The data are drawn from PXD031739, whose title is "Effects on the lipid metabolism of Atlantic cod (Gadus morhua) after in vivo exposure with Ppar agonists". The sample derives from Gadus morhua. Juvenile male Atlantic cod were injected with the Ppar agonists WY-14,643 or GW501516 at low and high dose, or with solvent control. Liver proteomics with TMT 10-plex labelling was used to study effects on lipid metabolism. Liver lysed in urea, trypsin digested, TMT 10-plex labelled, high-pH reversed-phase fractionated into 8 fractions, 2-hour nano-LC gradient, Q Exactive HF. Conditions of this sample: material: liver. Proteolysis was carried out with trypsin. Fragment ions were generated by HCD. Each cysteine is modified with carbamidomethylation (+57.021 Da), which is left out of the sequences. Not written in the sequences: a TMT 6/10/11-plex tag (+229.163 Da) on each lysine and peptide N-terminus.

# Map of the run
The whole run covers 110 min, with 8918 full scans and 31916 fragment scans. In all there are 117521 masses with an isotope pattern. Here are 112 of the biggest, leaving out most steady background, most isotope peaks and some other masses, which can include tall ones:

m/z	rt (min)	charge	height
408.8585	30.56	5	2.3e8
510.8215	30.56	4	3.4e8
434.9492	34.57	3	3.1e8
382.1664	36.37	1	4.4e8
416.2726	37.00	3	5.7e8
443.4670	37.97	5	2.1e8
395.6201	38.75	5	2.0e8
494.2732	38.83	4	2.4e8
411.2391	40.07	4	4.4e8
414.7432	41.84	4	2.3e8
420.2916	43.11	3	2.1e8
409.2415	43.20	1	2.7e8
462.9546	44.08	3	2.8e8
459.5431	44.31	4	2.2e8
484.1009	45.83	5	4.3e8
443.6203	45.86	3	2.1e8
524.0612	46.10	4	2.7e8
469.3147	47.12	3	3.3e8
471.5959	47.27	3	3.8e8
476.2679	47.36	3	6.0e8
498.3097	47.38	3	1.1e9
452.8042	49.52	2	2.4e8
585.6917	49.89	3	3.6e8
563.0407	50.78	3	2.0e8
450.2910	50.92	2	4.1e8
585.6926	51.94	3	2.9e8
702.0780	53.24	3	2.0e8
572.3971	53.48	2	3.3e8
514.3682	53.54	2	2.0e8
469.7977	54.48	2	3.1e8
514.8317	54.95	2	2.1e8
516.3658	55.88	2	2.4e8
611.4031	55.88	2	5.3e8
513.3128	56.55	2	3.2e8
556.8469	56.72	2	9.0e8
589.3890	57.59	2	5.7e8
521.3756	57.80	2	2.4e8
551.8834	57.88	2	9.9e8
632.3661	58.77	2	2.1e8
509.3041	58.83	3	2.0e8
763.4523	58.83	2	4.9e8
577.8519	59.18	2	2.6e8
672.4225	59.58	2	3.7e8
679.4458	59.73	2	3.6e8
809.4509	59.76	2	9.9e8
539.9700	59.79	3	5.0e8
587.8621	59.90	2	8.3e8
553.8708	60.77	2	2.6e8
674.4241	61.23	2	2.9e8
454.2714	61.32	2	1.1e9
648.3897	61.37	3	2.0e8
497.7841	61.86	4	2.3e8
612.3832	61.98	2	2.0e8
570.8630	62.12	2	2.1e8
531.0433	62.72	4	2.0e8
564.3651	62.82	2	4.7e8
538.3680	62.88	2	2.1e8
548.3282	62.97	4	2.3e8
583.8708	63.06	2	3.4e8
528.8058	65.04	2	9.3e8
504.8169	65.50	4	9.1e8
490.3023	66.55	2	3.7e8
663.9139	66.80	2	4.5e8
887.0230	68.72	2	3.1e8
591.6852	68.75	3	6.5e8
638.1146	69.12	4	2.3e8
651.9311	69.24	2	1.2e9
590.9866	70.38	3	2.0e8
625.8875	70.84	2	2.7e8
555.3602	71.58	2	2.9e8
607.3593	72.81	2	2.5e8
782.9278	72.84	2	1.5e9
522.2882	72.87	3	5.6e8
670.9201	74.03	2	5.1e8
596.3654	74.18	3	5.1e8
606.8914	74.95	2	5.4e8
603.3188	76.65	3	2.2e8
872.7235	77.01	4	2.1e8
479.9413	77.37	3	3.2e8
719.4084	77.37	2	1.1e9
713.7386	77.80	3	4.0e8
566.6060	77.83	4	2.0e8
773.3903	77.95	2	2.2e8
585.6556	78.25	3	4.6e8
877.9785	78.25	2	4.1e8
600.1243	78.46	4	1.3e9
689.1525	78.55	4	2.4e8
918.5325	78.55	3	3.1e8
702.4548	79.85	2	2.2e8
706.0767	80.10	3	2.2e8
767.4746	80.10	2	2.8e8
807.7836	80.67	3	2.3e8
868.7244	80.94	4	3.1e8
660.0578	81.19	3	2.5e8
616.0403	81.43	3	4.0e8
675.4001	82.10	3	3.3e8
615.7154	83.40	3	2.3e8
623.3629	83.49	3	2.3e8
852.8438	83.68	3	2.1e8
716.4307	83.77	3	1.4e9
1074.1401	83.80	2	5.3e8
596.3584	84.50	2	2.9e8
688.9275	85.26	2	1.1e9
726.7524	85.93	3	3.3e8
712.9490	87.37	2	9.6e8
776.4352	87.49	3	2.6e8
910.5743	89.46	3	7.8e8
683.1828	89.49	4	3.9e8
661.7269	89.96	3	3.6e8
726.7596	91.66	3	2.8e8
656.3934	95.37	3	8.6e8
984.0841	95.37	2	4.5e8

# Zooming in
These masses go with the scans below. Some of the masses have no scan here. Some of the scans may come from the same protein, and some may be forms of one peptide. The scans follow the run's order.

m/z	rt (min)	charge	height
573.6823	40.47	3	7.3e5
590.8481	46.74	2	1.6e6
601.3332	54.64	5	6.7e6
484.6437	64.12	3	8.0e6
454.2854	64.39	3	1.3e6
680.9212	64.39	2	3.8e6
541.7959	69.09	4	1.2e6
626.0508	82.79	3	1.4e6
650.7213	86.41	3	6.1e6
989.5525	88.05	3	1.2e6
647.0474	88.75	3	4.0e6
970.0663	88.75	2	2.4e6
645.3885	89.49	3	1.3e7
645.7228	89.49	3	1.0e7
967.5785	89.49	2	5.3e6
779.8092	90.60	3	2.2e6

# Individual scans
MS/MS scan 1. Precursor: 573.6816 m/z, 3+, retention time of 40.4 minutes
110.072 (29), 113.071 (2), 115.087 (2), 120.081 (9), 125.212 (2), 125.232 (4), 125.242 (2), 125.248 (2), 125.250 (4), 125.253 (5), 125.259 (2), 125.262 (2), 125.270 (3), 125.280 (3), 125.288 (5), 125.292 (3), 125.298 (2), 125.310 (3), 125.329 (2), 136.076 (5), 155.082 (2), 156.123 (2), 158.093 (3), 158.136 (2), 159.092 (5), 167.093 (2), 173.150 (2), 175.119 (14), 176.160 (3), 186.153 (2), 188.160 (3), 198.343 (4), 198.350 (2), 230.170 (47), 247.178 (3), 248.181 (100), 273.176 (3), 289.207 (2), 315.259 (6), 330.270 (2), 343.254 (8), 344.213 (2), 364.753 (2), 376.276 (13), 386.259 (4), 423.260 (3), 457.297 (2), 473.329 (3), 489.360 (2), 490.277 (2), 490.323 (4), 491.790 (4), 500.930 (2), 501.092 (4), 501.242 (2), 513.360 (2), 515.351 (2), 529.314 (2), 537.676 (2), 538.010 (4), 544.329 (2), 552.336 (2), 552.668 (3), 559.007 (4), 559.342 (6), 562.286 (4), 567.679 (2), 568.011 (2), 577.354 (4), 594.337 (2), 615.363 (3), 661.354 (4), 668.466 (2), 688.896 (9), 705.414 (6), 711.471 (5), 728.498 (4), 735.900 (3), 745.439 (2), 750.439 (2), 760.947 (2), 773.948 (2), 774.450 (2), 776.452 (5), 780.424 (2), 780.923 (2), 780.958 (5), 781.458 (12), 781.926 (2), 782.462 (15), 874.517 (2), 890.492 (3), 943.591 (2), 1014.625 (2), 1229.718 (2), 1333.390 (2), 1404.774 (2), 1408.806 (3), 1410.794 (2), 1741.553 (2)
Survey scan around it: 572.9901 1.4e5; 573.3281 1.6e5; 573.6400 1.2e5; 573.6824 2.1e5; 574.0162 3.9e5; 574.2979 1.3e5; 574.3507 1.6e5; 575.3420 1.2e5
Possible sequences:
#1 IFSQANTPVKR (confidence 99%)
Source protein: Long-chain-fatty-acid--CoA ligase (acsl6, A0A8C5ACL2)
Labelled peaks: 230.170 (tag ion), 175.119 (y1), 688.896 (y10^2+), 120.081 (imm. F), 343.254 (b1), 705.414 (b4), 315.259 (a1), 559.342 (b3-H2O), 711.471 (y4-NH3), 776.452 (b5), 490.323 (b2), 728.498 (y4), 577.354 (b3), 890.492 (b6), 615.363 (y9^2+), 158.093 (y1-NH3), 364.753 (y4^2+), 1014.625 (y7), 568.011 (parent-NH3^3+), 515.351 (y2-NH3), 943.591 (y6), 567.679 (parent-H2O^3+), 1229.718 (y9)

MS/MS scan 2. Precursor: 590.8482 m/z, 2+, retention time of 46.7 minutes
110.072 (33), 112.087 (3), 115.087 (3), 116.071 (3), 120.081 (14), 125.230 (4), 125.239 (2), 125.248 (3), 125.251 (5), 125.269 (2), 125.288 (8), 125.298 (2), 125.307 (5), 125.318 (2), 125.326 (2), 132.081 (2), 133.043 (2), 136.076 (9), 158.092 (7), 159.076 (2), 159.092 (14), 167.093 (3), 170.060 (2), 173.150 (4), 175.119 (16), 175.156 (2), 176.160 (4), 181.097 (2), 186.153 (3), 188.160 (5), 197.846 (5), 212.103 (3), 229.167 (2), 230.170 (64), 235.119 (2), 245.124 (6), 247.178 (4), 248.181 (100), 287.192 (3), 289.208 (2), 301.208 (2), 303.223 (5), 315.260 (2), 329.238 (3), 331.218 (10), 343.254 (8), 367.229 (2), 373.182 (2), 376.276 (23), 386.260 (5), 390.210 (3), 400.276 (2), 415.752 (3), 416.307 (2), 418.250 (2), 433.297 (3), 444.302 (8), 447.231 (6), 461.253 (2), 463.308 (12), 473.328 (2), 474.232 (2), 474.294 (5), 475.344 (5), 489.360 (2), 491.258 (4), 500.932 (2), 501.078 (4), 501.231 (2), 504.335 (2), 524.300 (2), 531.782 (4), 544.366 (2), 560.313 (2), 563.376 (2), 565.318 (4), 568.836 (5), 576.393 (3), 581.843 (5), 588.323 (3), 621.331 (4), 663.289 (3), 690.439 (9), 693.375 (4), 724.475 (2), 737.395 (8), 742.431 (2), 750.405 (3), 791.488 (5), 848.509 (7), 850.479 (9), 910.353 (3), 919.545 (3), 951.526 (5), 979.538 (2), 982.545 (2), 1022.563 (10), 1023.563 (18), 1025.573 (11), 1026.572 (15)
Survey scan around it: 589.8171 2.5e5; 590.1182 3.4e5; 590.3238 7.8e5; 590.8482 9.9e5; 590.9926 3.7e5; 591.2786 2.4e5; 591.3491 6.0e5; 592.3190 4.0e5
Possible sequences:
#1 TLFVTGASR (confidence 99%)
Source protein: Hydroxysteroid dehydrogenase-like protein 2 (hsdl2, A0A8C4ZB40)
Labelled peaks: 230.170 (tag ion), 175.119 (y1), 120.081 (imm. F), 331.218 (b1), 850.479 (y8), 690.439 (b4), 444.302 (b2), 737.395 (y7), 848.509 (b6), 158.092 (y1-NH3), 245.124 (y2-NH3), 303.223 (a1), 581.843 (parent-H2O^2+), 791.488 (b5), 491.258 (y5), 112.087 (imm. R-NH3), 919.545 (b7), 390.210 (y4), 474.232 (y5-NH3), 373.182 (y4-NH3), 416.307 (a2), 563.376 (a3)

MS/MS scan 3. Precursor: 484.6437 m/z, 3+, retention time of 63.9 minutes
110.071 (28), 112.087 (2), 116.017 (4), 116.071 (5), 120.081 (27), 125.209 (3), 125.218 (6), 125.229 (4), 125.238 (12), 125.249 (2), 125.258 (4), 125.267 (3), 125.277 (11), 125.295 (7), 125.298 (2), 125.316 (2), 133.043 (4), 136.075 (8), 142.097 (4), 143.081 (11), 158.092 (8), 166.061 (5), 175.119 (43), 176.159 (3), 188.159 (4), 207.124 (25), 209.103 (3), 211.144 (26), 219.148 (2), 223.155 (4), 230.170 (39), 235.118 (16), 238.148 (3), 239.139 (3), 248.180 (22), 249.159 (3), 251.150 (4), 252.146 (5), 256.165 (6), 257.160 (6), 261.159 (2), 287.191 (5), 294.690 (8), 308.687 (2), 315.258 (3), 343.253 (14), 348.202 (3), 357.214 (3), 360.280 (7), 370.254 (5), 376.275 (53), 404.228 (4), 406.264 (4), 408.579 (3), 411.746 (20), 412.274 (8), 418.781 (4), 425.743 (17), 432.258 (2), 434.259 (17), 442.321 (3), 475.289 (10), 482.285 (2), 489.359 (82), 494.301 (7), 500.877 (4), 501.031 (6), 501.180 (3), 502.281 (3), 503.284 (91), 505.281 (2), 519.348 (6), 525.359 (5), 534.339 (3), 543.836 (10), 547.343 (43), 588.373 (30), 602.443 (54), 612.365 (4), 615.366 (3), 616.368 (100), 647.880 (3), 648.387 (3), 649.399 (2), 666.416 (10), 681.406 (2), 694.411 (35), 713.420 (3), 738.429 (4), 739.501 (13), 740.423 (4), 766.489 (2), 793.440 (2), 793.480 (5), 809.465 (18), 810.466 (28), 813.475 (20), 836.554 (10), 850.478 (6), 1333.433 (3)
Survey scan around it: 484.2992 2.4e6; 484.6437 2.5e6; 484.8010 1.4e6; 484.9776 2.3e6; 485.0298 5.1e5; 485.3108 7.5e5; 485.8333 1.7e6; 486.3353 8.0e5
Possible sequences:
#1 LCIPHLLK (confidence 99%)
Source protein: Hydroxysteroid dehydrogenase-like protein 2 (hsdl2, A0A8C4ZB40)
Labelled peaks: 616.368 (b3), 503.284 (b2), 489.359 (y2), 602.443 (y3), 376.275 (y1), 230.170 (tag ion), 588.373 (a3), 110.071 (imm. H), 211.144 (internal IP), 207.124 (internal PH-CO), 425.743 (b5^2+), 235.118 (internal PH), 343.253 (b1), 739.501 (y4), 836.554 (y5), 475.289 (a2), 850.478 (b5), 370.254 (y4^2+), 223.155 (internal HL-CO), 133.043 (imm. C(cam)), 251.150 (internal HL), 418.781 (y5^2+), 713.420 (b4), 315.258 (a1), 348.202 (internal IPH), 482.285 (b6^2+)

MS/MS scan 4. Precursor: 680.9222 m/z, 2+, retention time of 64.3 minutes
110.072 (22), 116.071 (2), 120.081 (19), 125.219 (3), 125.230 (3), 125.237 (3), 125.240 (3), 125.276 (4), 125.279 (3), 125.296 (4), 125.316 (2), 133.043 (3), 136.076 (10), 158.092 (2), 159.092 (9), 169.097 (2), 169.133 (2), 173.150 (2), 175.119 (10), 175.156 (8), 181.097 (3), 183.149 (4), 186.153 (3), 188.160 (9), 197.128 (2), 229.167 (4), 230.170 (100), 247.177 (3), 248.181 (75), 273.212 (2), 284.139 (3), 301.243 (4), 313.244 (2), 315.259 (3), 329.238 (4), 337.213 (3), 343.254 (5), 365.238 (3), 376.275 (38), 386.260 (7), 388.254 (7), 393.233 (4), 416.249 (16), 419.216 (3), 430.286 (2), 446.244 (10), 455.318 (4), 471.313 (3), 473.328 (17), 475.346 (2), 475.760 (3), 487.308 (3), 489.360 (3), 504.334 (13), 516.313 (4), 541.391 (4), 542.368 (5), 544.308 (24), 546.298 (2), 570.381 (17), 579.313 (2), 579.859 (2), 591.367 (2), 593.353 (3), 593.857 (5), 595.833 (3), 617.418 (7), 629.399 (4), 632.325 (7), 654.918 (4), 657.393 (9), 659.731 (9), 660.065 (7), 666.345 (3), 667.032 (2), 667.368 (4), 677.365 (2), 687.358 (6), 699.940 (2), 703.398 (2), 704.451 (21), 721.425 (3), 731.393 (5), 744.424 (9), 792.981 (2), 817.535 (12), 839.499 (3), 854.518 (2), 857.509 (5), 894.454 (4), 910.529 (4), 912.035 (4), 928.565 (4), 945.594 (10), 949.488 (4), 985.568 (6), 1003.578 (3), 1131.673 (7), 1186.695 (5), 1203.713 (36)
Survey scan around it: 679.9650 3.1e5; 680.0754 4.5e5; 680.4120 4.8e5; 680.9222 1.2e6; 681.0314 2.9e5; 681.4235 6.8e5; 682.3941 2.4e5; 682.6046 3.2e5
Possible sequences:
#1 WQISLQK (confidence 99%)
Source protein: Peptidase S1 domain-containing protein (A0A8C4YXR8)
Labelled peaks: 230.170 (tag ion), 376.275 (y1), 544.308 (b2), 704.451 (y4), 416.249 (b1), 504.334 (y2), 817.535 (y5), 945.594 (y6), 744.424 (b4), 657.393 (b3), 159.092 (imm. W), 388.254 (a1), 617.418 (y3), 985.568 (b6), 857.509 (b5), 629.399 (a3), 516.313 (a2), 928.565 (y6-NH3), 487.308 (y2-NH3), 839.499 (b5-H2O)

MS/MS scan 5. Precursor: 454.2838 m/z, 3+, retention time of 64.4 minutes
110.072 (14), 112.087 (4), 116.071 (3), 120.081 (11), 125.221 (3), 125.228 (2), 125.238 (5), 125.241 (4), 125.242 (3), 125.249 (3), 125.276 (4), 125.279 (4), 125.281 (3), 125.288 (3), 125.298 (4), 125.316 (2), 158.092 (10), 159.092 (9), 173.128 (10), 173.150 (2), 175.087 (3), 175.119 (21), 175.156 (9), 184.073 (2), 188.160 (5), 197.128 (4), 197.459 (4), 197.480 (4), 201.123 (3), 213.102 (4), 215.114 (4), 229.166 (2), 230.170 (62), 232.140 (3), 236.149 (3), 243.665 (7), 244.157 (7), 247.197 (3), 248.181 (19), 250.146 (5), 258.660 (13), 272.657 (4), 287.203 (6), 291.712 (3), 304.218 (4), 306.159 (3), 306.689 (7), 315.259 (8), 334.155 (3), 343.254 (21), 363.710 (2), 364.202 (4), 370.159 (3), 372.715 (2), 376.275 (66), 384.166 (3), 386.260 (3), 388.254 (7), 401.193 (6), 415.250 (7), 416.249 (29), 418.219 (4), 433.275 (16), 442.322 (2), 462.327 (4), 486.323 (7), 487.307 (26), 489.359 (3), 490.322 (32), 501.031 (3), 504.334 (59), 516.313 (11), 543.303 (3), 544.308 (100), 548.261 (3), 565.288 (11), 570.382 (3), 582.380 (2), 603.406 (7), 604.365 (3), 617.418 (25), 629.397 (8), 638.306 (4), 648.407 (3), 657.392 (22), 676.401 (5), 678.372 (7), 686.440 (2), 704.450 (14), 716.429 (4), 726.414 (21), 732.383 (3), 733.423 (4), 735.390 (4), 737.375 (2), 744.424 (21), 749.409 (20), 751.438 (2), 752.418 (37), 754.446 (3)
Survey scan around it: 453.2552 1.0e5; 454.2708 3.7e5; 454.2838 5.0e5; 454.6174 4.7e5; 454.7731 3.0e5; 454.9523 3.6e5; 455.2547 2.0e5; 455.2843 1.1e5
The same neutral mass as scan 4, in a different charge state and at about the same time. Recurring here: scan 4's b1, b2, b3, b4, y1, y2, y3 and y4.
Possible sequences:
#1 WQISLQK (confidence 99%)
Source protein: Peptidase S1 domain-containing protein (A0A8C4YXR8)
Labelled peaks: 544.308 (b2), 376.275 (y1), 230.170 (tag ion), 504.334 (y2), 416.249 (b1), 487.307 (y2-NH3), 617.418 (y3), 657.392 (b3), 744.424 (b4), 726.414 (b4-H2O), 704.450 (y4), 516.313 (a2), 173.128 (internal IS-CO), 159.092 (imm. W), 629.397 (a3), 244.157 (y2-NH3^2+), 388.254 (a1), 486.323 (y2-H2O), 716.429 (a4), 201.123 (internal IS), 686.440 (y4-H2O)

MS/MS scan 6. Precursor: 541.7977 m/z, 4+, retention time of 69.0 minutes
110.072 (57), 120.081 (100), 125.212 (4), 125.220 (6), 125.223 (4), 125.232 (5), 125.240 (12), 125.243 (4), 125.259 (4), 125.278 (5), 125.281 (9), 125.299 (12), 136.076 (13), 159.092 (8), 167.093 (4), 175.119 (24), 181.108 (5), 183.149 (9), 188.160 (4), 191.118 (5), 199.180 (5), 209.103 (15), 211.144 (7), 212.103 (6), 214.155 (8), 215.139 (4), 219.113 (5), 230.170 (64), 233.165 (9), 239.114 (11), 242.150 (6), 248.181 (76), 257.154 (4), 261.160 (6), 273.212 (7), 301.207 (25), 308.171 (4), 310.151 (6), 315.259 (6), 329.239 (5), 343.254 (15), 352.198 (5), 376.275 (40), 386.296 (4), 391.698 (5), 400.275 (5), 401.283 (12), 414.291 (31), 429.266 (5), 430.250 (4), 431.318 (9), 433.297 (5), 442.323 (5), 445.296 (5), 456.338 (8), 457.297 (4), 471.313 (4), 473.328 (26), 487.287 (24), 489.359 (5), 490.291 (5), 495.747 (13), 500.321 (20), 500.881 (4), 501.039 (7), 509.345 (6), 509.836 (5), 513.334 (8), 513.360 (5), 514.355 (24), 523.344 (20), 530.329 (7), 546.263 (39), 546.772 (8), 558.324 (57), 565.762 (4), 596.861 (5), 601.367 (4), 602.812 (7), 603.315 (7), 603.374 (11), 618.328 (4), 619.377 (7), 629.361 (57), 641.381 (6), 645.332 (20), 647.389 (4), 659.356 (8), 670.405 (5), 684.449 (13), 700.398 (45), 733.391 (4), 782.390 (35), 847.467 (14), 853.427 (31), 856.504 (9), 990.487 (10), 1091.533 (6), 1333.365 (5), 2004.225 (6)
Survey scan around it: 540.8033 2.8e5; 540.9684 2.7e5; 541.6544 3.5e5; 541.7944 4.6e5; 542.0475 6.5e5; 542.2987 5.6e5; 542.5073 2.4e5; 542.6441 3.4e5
Possible sequences:
#1 AWAAAFLLTHAHVGAQDR (confidence 99%)
Source protein: long-chain-fatty-acid--CoA ligase (A0A8C5F8V6)
Labelled peaks: 120.081 (imm. F), 230.170 (tag ion), 110.072 (imm. H), 558.324 (b3), 629.361 (b4), 700.398 (b5), 546.263 (y5), 782.390 (y7), 853.427 (y8), 301.207 (b1), 175.119 (y1), 487.287 (b2), 645.332 (y6), 209.103 (internal HA), 847.467 (b6), 495.747 (y9^2+), 239.114 (internal TH), 990.487 (y9), 233.165 (internal FL-CO), 159.092 (imm. W), 659.356 (y12^2+), 273.212 (a1), 530.329 (a3), 603.315 (y11^2+ M+1), 602.812 (y11^2+), 310.151 (internal THA), 1091.533 (y10), 261.160 (internal FL), 352.198 (internal LTH), 219.113 (internal AF), 391.698 (y7^2+), 191.118 (internal AF-CO), 181.108 (internal HA-CO), 308.171 (internal AHV), 601.367 (a4), 215.139 (internal LT)

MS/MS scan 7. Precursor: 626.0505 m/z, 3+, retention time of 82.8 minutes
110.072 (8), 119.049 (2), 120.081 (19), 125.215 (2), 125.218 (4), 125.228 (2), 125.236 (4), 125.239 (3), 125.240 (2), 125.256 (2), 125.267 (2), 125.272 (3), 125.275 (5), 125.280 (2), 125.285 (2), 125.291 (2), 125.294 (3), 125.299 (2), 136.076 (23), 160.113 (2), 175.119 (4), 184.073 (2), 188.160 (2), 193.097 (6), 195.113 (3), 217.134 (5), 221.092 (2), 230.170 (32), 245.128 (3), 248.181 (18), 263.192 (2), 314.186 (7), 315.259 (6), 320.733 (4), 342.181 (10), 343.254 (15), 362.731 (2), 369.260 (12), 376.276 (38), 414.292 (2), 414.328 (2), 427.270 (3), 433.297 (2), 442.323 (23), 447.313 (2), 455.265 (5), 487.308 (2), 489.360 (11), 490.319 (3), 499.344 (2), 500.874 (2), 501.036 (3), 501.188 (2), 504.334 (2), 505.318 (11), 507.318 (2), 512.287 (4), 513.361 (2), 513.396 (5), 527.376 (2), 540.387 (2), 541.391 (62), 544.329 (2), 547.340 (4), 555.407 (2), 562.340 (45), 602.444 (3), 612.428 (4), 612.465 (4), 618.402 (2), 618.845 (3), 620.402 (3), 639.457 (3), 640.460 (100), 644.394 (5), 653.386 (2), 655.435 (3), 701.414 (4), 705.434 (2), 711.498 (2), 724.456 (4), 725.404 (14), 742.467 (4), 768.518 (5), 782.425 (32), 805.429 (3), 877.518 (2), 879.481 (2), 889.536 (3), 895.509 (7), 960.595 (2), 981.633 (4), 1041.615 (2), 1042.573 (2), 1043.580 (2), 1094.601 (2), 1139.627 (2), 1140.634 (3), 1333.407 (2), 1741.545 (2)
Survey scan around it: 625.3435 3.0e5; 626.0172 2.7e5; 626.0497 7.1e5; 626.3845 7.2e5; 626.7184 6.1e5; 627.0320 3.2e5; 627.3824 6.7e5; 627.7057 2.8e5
Possible sequences:
#1 IVVVPPFLGYGEK (confidence 99%)
Source protein: peptidylprolyl isomerase (FKBP10, A0A8C5FX35)
Labelled peaks: 640.460 (b4), 541.391 (b3), 562.340 (y3), 376.276 (y1), 782.425 (y5), 230.170 (tag ion), 442.323 (b2), 136.076 (imm. Y), 120.081 (imm. F), 343.254 (b1), 725.404 (y4), 505.318 (y2), 342.181 (internal PPF), 895.509 (y6), 193.097 (internal GY-CO), 315.259 (a1), 217.134 (internal PF-CO), 455.265 (internal PPFL), 513.396 (a3), 981.633 (b7), 512.287 (internal PPFLG), 612.465 (a4), 618.845 (y9^2+), 245.128 (internal PF), 195.113 (internal PP), 1043.580 (y7 M+1), 1042.573 (y7), 487.308 (y2-H2O), 544.329 (y3-H2O), 414.328 (a2), 221.092 (internal GY), 1139.627 (y8)

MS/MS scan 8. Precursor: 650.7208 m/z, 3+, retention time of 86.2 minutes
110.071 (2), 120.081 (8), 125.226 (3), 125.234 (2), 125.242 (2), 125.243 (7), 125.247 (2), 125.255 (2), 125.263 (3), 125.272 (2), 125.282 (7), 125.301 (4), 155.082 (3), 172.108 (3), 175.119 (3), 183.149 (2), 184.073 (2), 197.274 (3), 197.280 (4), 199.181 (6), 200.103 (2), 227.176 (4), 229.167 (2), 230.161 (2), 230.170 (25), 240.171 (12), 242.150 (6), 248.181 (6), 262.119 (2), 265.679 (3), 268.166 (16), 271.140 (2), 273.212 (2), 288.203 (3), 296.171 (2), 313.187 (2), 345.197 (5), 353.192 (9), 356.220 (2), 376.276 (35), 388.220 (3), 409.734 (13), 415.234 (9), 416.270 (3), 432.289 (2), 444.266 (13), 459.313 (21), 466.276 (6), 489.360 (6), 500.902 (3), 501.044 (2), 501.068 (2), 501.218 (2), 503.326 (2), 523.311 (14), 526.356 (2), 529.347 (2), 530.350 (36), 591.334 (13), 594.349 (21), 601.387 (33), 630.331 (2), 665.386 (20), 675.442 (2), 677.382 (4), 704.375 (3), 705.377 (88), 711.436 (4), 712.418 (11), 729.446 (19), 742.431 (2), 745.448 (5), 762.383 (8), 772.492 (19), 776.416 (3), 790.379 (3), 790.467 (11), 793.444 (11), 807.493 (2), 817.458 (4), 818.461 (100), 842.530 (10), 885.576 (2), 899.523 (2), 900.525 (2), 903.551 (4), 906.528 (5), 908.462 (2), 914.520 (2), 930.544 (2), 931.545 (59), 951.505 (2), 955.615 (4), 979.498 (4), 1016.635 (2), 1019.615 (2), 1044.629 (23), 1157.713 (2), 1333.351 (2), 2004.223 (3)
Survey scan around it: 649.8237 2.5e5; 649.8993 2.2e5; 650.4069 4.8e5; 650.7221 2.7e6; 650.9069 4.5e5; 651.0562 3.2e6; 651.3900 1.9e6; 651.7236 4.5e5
Possible sequences:
#1 DVFNLLLIQAAM[Oxidation]K (confidence 99%)
Source protein: Tetratricopeptide repeat protein 38 (ttc38, A0A8C5FL15)
Labelled peaks: 818.461 (b5), 705.377 (b4), 931.545 (b6), 530.350 (y3-CH4SO), 376.276 (y1), 601.387 (y4-CH4SO), 230.170 (tag ion), 1044.629 (b7), 459.313 (y2-CH4SO), 594.349 (y3), 665.386 (y4), 729.446 (y5-CH4SO), 523.311 (y2), 591.334 (b3), 444.266 (b2), 790.467 (a5), 793.444 (y5), 842.530 (y6-CH4SO), 120.081 (imm. F), 199.181 (internal LL-CO), 242.150 (internal IQ), 345.197 (b1), 906.528 (y6), 677.382 (a4), 903.551 (a6), 227.176 (internal LL), 955.615 (y7-CH4SO), 776.416 (y5-NH3), 172.108 (internal QA-CO), 416.270 (a2), 200.103 (internal QA), 1019.615 (y7), 313.187 (internal IQA), 1157.713 (b8), 914.520 (b6-NH3), 1016.635 (a7), 271.140 (internal QAA), 262.119 (internal FN)

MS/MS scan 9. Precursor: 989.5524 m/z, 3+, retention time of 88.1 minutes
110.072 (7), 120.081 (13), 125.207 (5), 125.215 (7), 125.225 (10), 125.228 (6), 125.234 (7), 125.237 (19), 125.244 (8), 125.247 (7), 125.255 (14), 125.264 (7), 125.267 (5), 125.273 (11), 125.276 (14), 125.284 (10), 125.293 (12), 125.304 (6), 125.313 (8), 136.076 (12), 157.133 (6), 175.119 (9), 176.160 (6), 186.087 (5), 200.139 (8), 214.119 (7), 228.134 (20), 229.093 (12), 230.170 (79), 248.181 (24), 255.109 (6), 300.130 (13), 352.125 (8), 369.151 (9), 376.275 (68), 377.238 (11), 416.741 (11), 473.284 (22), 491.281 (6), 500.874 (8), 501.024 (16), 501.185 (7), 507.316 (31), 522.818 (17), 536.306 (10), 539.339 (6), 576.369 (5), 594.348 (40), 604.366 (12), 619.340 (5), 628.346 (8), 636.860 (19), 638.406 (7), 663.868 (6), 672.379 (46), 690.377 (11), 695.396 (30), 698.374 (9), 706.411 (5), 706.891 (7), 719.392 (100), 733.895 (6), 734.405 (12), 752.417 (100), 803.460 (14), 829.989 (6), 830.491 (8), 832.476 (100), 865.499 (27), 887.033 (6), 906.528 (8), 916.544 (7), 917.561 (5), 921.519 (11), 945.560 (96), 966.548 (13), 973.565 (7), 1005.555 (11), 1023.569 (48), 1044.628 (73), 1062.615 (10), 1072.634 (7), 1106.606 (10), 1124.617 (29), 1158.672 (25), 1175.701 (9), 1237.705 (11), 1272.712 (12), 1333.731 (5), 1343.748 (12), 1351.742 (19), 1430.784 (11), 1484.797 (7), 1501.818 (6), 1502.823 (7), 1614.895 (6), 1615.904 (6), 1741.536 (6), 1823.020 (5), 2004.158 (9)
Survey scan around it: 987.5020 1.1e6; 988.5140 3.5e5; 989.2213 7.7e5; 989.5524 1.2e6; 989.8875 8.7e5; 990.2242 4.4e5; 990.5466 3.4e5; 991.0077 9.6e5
Possible sequences:
#1 FGGIDILVNNASAINLTGTLGTSMK isolated at M+1 (confidence 99%)
Source protein: Hydroxysteroid dehydrogenase-like protein 2 (hsdl2, A0A8C4ZB40)
Labelled peaks: 719.392 (b5), 832.476 (b6), 752.417 (y5), 945.560 (b7), 230.170 (tag ion), 1044.628 (b8), 376.275 (y1), 1023.569 (y8), 594.348 (y3), 507.316 (y2), 695.396 (y4), 1124.617 (y9), 865.499 (y6), 1158.672 (b9), 228.134 (internal IN), 1351.742 (y11), 966.548 (y7), 300.130 (internal NNA), 120.081 (imm. F), 604.366 (b4), 1343.748 (b11), 1272.712 (b10), 734.405 (y5-H2O), 229.093 (internal NN), 377.238 (b1), 1237.705 (y10), 1430.784 (b12), 1005.555 (y8-H2O), 1106.606 (y9-H2O), 200.139 (internal IN-CO), 214.119 (internal VN), 1484.797 (b13-NH3), 1502.823 (b13 M+1), 491.281 (b3), 1501.818 (b13), 1615.904 (b14 M+1), 1614.895 (b14), 576.369 (a4), 1333.731 (y11-H2O), 917.561 (a7), 186.087 (internal NA)

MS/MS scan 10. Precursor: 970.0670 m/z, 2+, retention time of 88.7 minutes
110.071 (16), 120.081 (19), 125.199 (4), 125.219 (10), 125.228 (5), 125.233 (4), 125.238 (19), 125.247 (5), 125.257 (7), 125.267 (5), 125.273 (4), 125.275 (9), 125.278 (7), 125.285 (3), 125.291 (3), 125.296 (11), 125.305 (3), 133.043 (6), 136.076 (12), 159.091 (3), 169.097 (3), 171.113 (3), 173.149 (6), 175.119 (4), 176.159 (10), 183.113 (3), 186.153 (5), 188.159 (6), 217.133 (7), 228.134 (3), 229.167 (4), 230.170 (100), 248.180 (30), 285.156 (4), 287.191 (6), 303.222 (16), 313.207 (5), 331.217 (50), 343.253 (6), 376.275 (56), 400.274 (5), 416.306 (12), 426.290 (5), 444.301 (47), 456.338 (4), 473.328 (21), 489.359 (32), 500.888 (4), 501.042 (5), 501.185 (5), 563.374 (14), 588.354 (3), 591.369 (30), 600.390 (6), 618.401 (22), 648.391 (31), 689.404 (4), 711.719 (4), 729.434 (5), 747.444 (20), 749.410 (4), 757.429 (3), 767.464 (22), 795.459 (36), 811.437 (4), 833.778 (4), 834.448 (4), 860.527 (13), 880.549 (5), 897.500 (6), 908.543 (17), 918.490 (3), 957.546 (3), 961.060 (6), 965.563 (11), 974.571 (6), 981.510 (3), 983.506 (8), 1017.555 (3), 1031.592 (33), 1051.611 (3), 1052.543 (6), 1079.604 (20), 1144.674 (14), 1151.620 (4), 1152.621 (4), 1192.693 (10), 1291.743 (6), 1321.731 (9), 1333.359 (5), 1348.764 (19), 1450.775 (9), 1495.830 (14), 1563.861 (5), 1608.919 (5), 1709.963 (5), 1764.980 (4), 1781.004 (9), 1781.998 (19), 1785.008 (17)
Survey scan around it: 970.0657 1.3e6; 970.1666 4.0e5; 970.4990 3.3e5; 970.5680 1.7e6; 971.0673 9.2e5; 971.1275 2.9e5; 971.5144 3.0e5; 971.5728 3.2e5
Possible sequences:
#1 TLFGFLGNIEELK (confidence 99%)
Source protein: Serine and arginine rich splicing factor 11 (SRSF11, A0A8C5CKY1)
Labelled peaks: 230.170 (tag ion), 376.275 (y1), 331.217 (b1), 444.301 (b2), 795.459 (b5), 1031.592 (y7), 489.359 (y2), 648.391 (b4), 591.369 (b3), 767.464 (a5), 618.401 (y3), 1079.604 (b8), 747.444 (y4), 120.081 (imm. F), 1348.764 (y10), 908.543 (b6), 303.222 (a1), 563.374 (a3), 1144.674 (y8), 1495.830 (y11), 860.527 (y5), 416.306 (a2), 965.563 (b7), 1192.693 (b9), 1321.731 (b10), 1450.775 (b11), 1291.743 (y9), 974.571 (y6), 600.390 (y3-H2O), 961.060 (parent-H2O^2+), 426.290 (b2-H2O), 1608.919 (y12), 729.434 (y4-H2O), 880.549 (a6), 1563.861 (b12), 285.156 (internal LGN), 957.546 (y6-NH3), 228.134 (internal NI), 1051.611 (a8), 171.113 (internal LG)

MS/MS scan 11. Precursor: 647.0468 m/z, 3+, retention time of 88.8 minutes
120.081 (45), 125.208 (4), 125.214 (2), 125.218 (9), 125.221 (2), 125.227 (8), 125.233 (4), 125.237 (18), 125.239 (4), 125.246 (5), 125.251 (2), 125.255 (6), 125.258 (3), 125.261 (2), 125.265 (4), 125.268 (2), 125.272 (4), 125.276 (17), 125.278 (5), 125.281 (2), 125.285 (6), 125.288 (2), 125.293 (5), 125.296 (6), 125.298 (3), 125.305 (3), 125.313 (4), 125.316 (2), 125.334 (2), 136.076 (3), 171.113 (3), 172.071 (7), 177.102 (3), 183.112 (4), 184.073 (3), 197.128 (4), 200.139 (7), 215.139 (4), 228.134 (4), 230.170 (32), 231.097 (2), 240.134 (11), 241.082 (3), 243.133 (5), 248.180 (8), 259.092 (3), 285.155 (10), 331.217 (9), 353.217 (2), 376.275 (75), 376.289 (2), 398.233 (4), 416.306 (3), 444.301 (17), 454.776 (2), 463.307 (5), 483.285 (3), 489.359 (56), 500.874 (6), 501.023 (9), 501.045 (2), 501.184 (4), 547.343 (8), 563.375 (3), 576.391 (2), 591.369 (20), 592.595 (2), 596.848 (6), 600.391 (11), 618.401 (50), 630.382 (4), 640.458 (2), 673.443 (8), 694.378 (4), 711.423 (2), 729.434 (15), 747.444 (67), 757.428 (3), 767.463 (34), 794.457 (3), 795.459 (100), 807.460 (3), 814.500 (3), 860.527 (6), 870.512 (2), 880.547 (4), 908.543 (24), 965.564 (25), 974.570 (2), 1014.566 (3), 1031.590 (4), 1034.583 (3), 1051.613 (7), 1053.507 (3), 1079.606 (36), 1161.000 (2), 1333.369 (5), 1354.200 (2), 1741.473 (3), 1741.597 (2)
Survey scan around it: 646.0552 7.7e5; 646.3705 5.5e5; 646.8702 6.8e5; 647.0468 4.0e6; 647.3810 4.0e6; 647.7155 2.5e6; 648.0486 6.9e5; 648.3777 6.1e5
The same neutral mass as scan 10, in a different charge state and at about the same time. Shared peaks include scan 10's b8, y1, y2, y3, y4, y5, y6 and y7.
Possible sequences:
#1 TLFGFLGNIEELK (confidence 99%)
Source protein: Serine and arginine rich splicing factor 11 (SRSF11, A0A8C5CKY1)
Labelled peaks: 795.459 (b5), 376.275 (y1), 747.444 (y4), 489.359 (y2), 618.401 (y3), 120.081 (imm. F), 1079.606 (b8), 767.463 (a5), 230.170 (tag ion), 965.564 (b7), 908.543 (b6), 591.369 (b3), 444.301 (b2), 729.434 (y4-H2O), 600.391 (y3-H2O), 285.155 (internal LGN), 331.217 (b1), 200.139 (internal NI-CO), 172.071 (internal GN), 1051.613 (a8), 860.527 (y5), 243.133 (internal IE), 1031.590 (y7), 880.547 (a6), 215.139 (internal IE-CO), 228.134 (internal NI), 630.382 (b4-H2O), 241.082 (internal EE-H2O), 1014.566 (y7-NH3), 171.113 (internal LG), 259.092 (internal EE), 563.375 (a3), 416.306 (a2), 974.570 (y6), 231.097 (internal EE-CO)

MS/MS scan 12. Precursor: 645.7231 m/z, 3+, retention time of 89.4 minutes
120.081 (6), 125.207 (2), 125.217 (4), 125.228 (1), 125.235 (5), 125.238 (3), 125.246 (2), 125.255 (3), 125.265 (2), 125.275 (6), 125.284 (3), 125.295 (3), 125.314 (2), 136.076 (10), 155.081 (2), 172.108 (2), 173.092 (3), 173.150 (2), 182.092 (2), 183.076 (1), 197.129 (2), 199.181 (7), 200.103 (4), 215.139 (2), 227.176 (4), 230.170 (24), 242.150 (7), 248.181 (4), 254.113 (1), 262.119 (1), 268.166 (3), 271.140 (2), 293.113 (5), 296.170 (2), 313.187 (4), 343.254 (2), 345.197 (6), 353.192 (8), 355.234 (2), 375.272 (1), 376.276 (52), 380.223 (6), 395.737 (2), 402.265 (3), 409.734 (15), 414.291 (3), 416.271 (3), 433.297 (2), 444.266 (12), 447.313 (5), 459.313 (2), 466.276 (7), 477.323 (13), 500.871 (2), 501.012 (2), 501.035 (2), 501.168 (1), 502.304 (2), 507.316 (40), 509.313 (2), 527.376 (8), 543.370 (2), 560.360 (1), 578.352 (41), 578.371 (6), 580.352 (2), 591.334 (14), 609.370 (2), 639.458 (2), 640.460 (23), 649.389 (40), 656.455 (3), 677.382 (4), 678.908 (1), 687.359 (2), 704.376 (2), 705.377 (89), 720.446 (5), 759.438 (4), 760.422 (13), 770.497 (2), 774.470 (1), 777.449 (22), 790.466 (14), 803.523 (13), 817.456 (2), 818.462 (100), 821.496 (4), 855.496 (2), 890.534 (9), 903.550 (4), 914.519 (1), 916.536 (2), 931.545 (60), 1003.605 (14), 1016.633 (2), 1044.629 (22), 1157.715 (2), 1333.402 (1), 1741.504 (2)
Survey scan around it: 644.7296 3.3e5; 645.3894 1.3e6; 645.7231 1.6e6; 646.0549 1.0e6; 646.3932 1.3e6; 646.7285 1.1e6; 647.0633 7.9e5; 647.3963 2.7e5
Possible sequences:
#1 DVFNLLLIQAAMK isolated at M+1 (confidence 99%)
Source protein: Tetratricopeptide repeat protein 38 (ttc38, A0A8C5FL15)
Labelled peaks: 818.462 (b5), 705.377 (b4), 931.545 (b6), 376.276 (y1), 578.352 (y3), 649.389 (y4), 507.316 (y2), 230.170 (tag ion), 1044.629 (b7), 777.449 (y5), 591.334 (b3), 790.466 (a5), 760.422 (y5-NH3), 444.266 (b2), 890.534 (y6), 199.181 (internal LL-CO), 242.150 (internal IQ), 345.197 (b1), 120.081 (imm. F), 677.382 (a4), 227.176 (internal LL), 200.103 (internal QA), 903.550 (a6), 313.187 (internal IQA), 416.271 (a2), 271.140 (internal QAA), 172.108 (internal QA-CO), 1157.715 (b8), 355.234 (internal LIQ), 1016.633 (a7), 262.119 (internal FN), 914.519 (b6-NH3)

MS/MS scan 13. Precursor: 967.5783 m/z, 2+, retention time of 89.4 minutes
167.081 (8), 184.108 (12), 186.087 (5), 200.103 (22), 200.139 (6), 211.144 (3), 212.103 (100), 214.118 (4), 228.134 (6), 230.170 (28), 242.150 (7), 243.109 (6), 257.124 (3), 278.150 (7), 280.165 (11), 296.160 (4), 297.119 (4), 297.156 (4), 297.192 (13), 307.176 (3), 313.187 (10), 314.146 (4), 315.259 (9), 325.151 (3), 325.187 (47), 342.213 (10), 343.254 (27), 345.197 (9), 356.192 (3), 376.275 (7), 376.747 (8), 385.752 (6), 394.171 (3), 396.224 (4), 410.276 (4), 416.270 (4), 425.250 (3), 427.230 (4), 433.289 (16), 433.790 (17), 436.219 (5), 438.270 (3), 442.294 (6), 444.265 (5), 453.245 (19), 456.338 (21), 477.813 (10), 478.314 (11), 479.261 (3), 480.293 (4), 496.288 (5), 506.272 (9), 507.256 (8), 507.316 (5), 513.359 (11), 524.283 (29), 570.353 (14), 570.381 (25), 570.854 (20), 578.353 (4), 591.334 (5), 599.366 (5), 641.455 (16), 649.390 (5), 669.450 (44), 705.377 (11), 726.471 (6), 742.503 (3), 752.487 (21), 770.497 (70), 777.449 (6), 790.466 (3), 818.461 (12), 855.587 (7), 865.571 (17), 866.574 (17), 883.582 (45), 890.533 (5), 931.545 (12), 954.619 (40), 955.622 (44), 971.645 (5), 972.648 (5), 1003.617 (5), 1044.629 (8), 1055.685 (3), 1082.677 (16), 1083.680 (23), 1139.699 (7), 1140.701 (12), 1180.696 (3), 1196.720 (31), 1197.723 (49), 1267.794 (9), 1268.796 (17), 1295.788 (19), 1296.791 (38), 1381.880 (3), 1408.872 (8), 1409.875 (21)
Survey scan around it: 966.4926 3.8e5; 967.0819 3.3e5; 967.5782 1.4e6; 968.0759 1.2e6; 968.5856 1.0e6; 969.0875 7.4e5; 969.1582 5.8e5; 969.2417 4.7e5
Relative to scan 8, this peptide measures about 16.00 Da lighter. The peaks in common include scan 8's b1, b2, b3, b4, b5, b6, b7 and y1. Shifted by that mass: that scan's y2 to 507.316, y3 to 578.353, y4 to 649.390, y5 to 777.449, y6 to 890.533.
Possible sequences:
#1 DVFNLLLIQAAMK (confidence 90%)
Source protein: Tetratricopeptide repeat protein 38 (ttc38, A0A8C5FL15)
Labelled peaks: 230.170 (tag ion), 931.545 (b6), 818.461 (b5), 705.377 (b4), 345.197 (b1), 1044.629 (b7), 1139.699 (b8-H2O), 376.275 (y1), 777.449 (y5), 1003.617 (y7), 444.265 (b2), 649.390 (y4), 890.533 (y6), 507.316 (y2), 591.334 (b3), 578.353 (y3), 416.270 (a2), 790.466 (a5)

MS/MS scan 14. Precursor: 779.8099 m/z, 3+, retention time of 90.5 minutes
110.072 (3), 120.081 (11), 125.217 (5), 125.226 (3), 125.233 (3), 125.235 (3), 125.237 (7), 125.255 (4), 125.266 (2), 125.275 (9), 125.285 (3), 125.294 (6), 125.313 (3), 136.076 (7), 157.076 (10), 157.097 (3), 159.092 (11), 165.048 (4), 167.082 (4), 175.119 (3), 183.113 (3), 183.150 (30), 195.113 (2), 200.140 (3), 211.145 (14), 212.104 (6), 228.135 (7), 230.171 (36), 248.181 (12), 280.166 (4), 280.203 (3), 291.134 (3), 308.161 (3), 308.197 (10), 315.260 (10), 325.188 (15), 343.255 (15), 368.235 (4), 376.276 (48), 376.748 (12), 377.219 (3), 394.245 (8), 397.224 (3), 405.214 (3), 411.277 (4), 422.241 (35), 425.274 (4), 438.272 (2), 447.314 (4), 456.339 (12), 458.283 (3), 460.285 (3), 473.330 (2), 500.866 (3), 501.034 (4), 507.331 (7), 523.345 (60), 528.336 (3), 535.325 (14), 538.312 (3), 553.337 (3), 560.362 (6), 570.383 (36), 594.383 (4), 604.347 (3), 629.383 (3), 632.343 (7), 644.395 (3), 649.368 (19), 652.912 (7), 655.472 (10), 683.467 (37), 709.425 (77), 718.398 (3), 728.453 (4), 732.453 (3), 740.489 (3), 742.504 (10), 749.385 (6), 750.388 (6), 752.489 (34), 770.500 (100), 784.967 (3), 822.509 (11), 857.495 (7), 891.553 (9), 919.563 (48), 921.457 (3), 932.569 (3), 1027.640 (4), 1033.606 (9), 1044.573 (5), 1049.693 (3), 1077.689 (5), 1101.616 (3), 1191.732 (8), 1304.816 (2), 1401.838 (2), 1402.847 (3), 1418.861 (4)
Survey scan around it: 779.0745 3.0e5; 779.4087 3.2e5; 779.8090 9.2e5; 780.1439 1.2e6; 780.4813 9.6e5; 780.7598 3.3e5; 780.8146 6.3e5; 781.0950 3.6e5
Possible sequences:
#1 ILNLSPPLNLNPIWFK (confidence 99%)
Source protein: Hydroxysteroid dehydrogenase-like protein 2 (hsdl2, A0A8C4ZB40)
Labelled peaks: 770.500 (b5), 709.425 (y3), 523.345 (y2), 919.563 (y5), 376.276 (y1), 683.467 (b4), 570.383 (b3), 230.171 (tag ion), 422.241 (internal PPLN), 752.489 (b5-H2O), 183.150 (internal PL-CO), 649.368 (internal PPLNLN), 343.255 (b1), 325.188 (internal PLN), 211.145 (internal PL), 535.325 (internal PPLNL), 456.339 (b2), 822.509 (y4), 159.092 (imm. W), 120.081 (imm. F), 742.504 (a5), 308.197 (internal PPL), 655.472 (a4), 315.260 (a1), 1033.606 (y6), 1191.732 (b9), 228.135 (internal LN), 212.104 (internal NP), 1077.689 (b8), 1418.861 (b11), 200.140 (internal LN-CO), 397.224 (internal PIW), 1402.847 (b11-NH3 M+1), 460.285 (y5^2+), 1049.693 (a8), 195.113 (internal PP), 1401.838 (b11-NH3), 438.272 (internal PLNL), 1304.816 (b10)

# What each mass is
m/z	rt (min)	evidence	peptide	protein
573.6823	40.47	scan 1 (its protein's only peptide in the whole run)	IFSQANTPVKR	acsl6 (rests on one peptide)
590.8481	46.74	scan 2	TLFVTGASR	hsdl2
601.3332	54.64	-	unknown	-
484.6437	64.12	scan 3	LCIPHLLK	hsdl2
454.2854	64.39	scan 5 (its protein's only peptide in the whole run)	WQISLQK	Peptidase S1 domain-containing protein (A0A8C4YXR8) (rests on one peptide)
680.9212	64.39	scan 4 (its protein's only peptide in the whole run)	WQISLQK	Peptidase S1 domain-containing protein (A0A8C4YXR8) (rests on one peptide)
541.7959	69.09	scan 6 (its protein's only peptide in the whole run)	AWAAAFLLTHAHVGAQDR	long-chain-fatty-acid--CoA ligase (A0A8C5F8V6) (rests on one peptide)
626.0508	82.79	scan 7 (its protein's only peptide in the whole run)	IVVVPPFLGYGEK	FKBP10 (rests on one peptide)
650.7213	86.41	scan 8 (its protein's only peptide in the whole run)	DVFNLLLIQAAM[Oxidation]K	ttc38 (rests on one peptide)
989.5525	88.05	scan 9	FGGIDILVNNASAINLTGTLGTSMK isolated at M+1	hsdl2
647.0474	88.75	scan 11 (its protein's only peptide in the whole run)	TLFGFLGNIEELK	SRSF11 (rests on one peptide)
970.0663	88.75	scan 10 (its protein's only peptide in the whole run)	TLFGFLGNIEELK	SRSF11 (rests on one peptide)
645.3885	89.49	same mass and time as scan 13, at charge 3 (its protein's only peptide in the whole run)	DVFNLLLIQAAMK	ttc38 (rests on one peptide)
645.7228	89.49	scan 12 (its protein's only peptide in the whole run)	DVFNLLLIQAAMK isolated at M+1	ttc38 (rests on one peptide)
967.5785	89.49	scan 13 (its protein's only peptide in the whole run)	DVFNLLLIQAAMK	ttc38 (rests on one peptide)
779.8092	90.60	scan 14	ILNLSPPLNLNPIWFK	hsdl2

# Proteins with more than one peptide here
- Scans 2, 3, 9 and 14: 4 peptides of Hydroxysteroid dehydrogenase-like protein 2 (hsdl2, A0A8C4ZB40). These scans cover residues 12-20, 92-116, 135-142 and 148-163 of its 420 residues.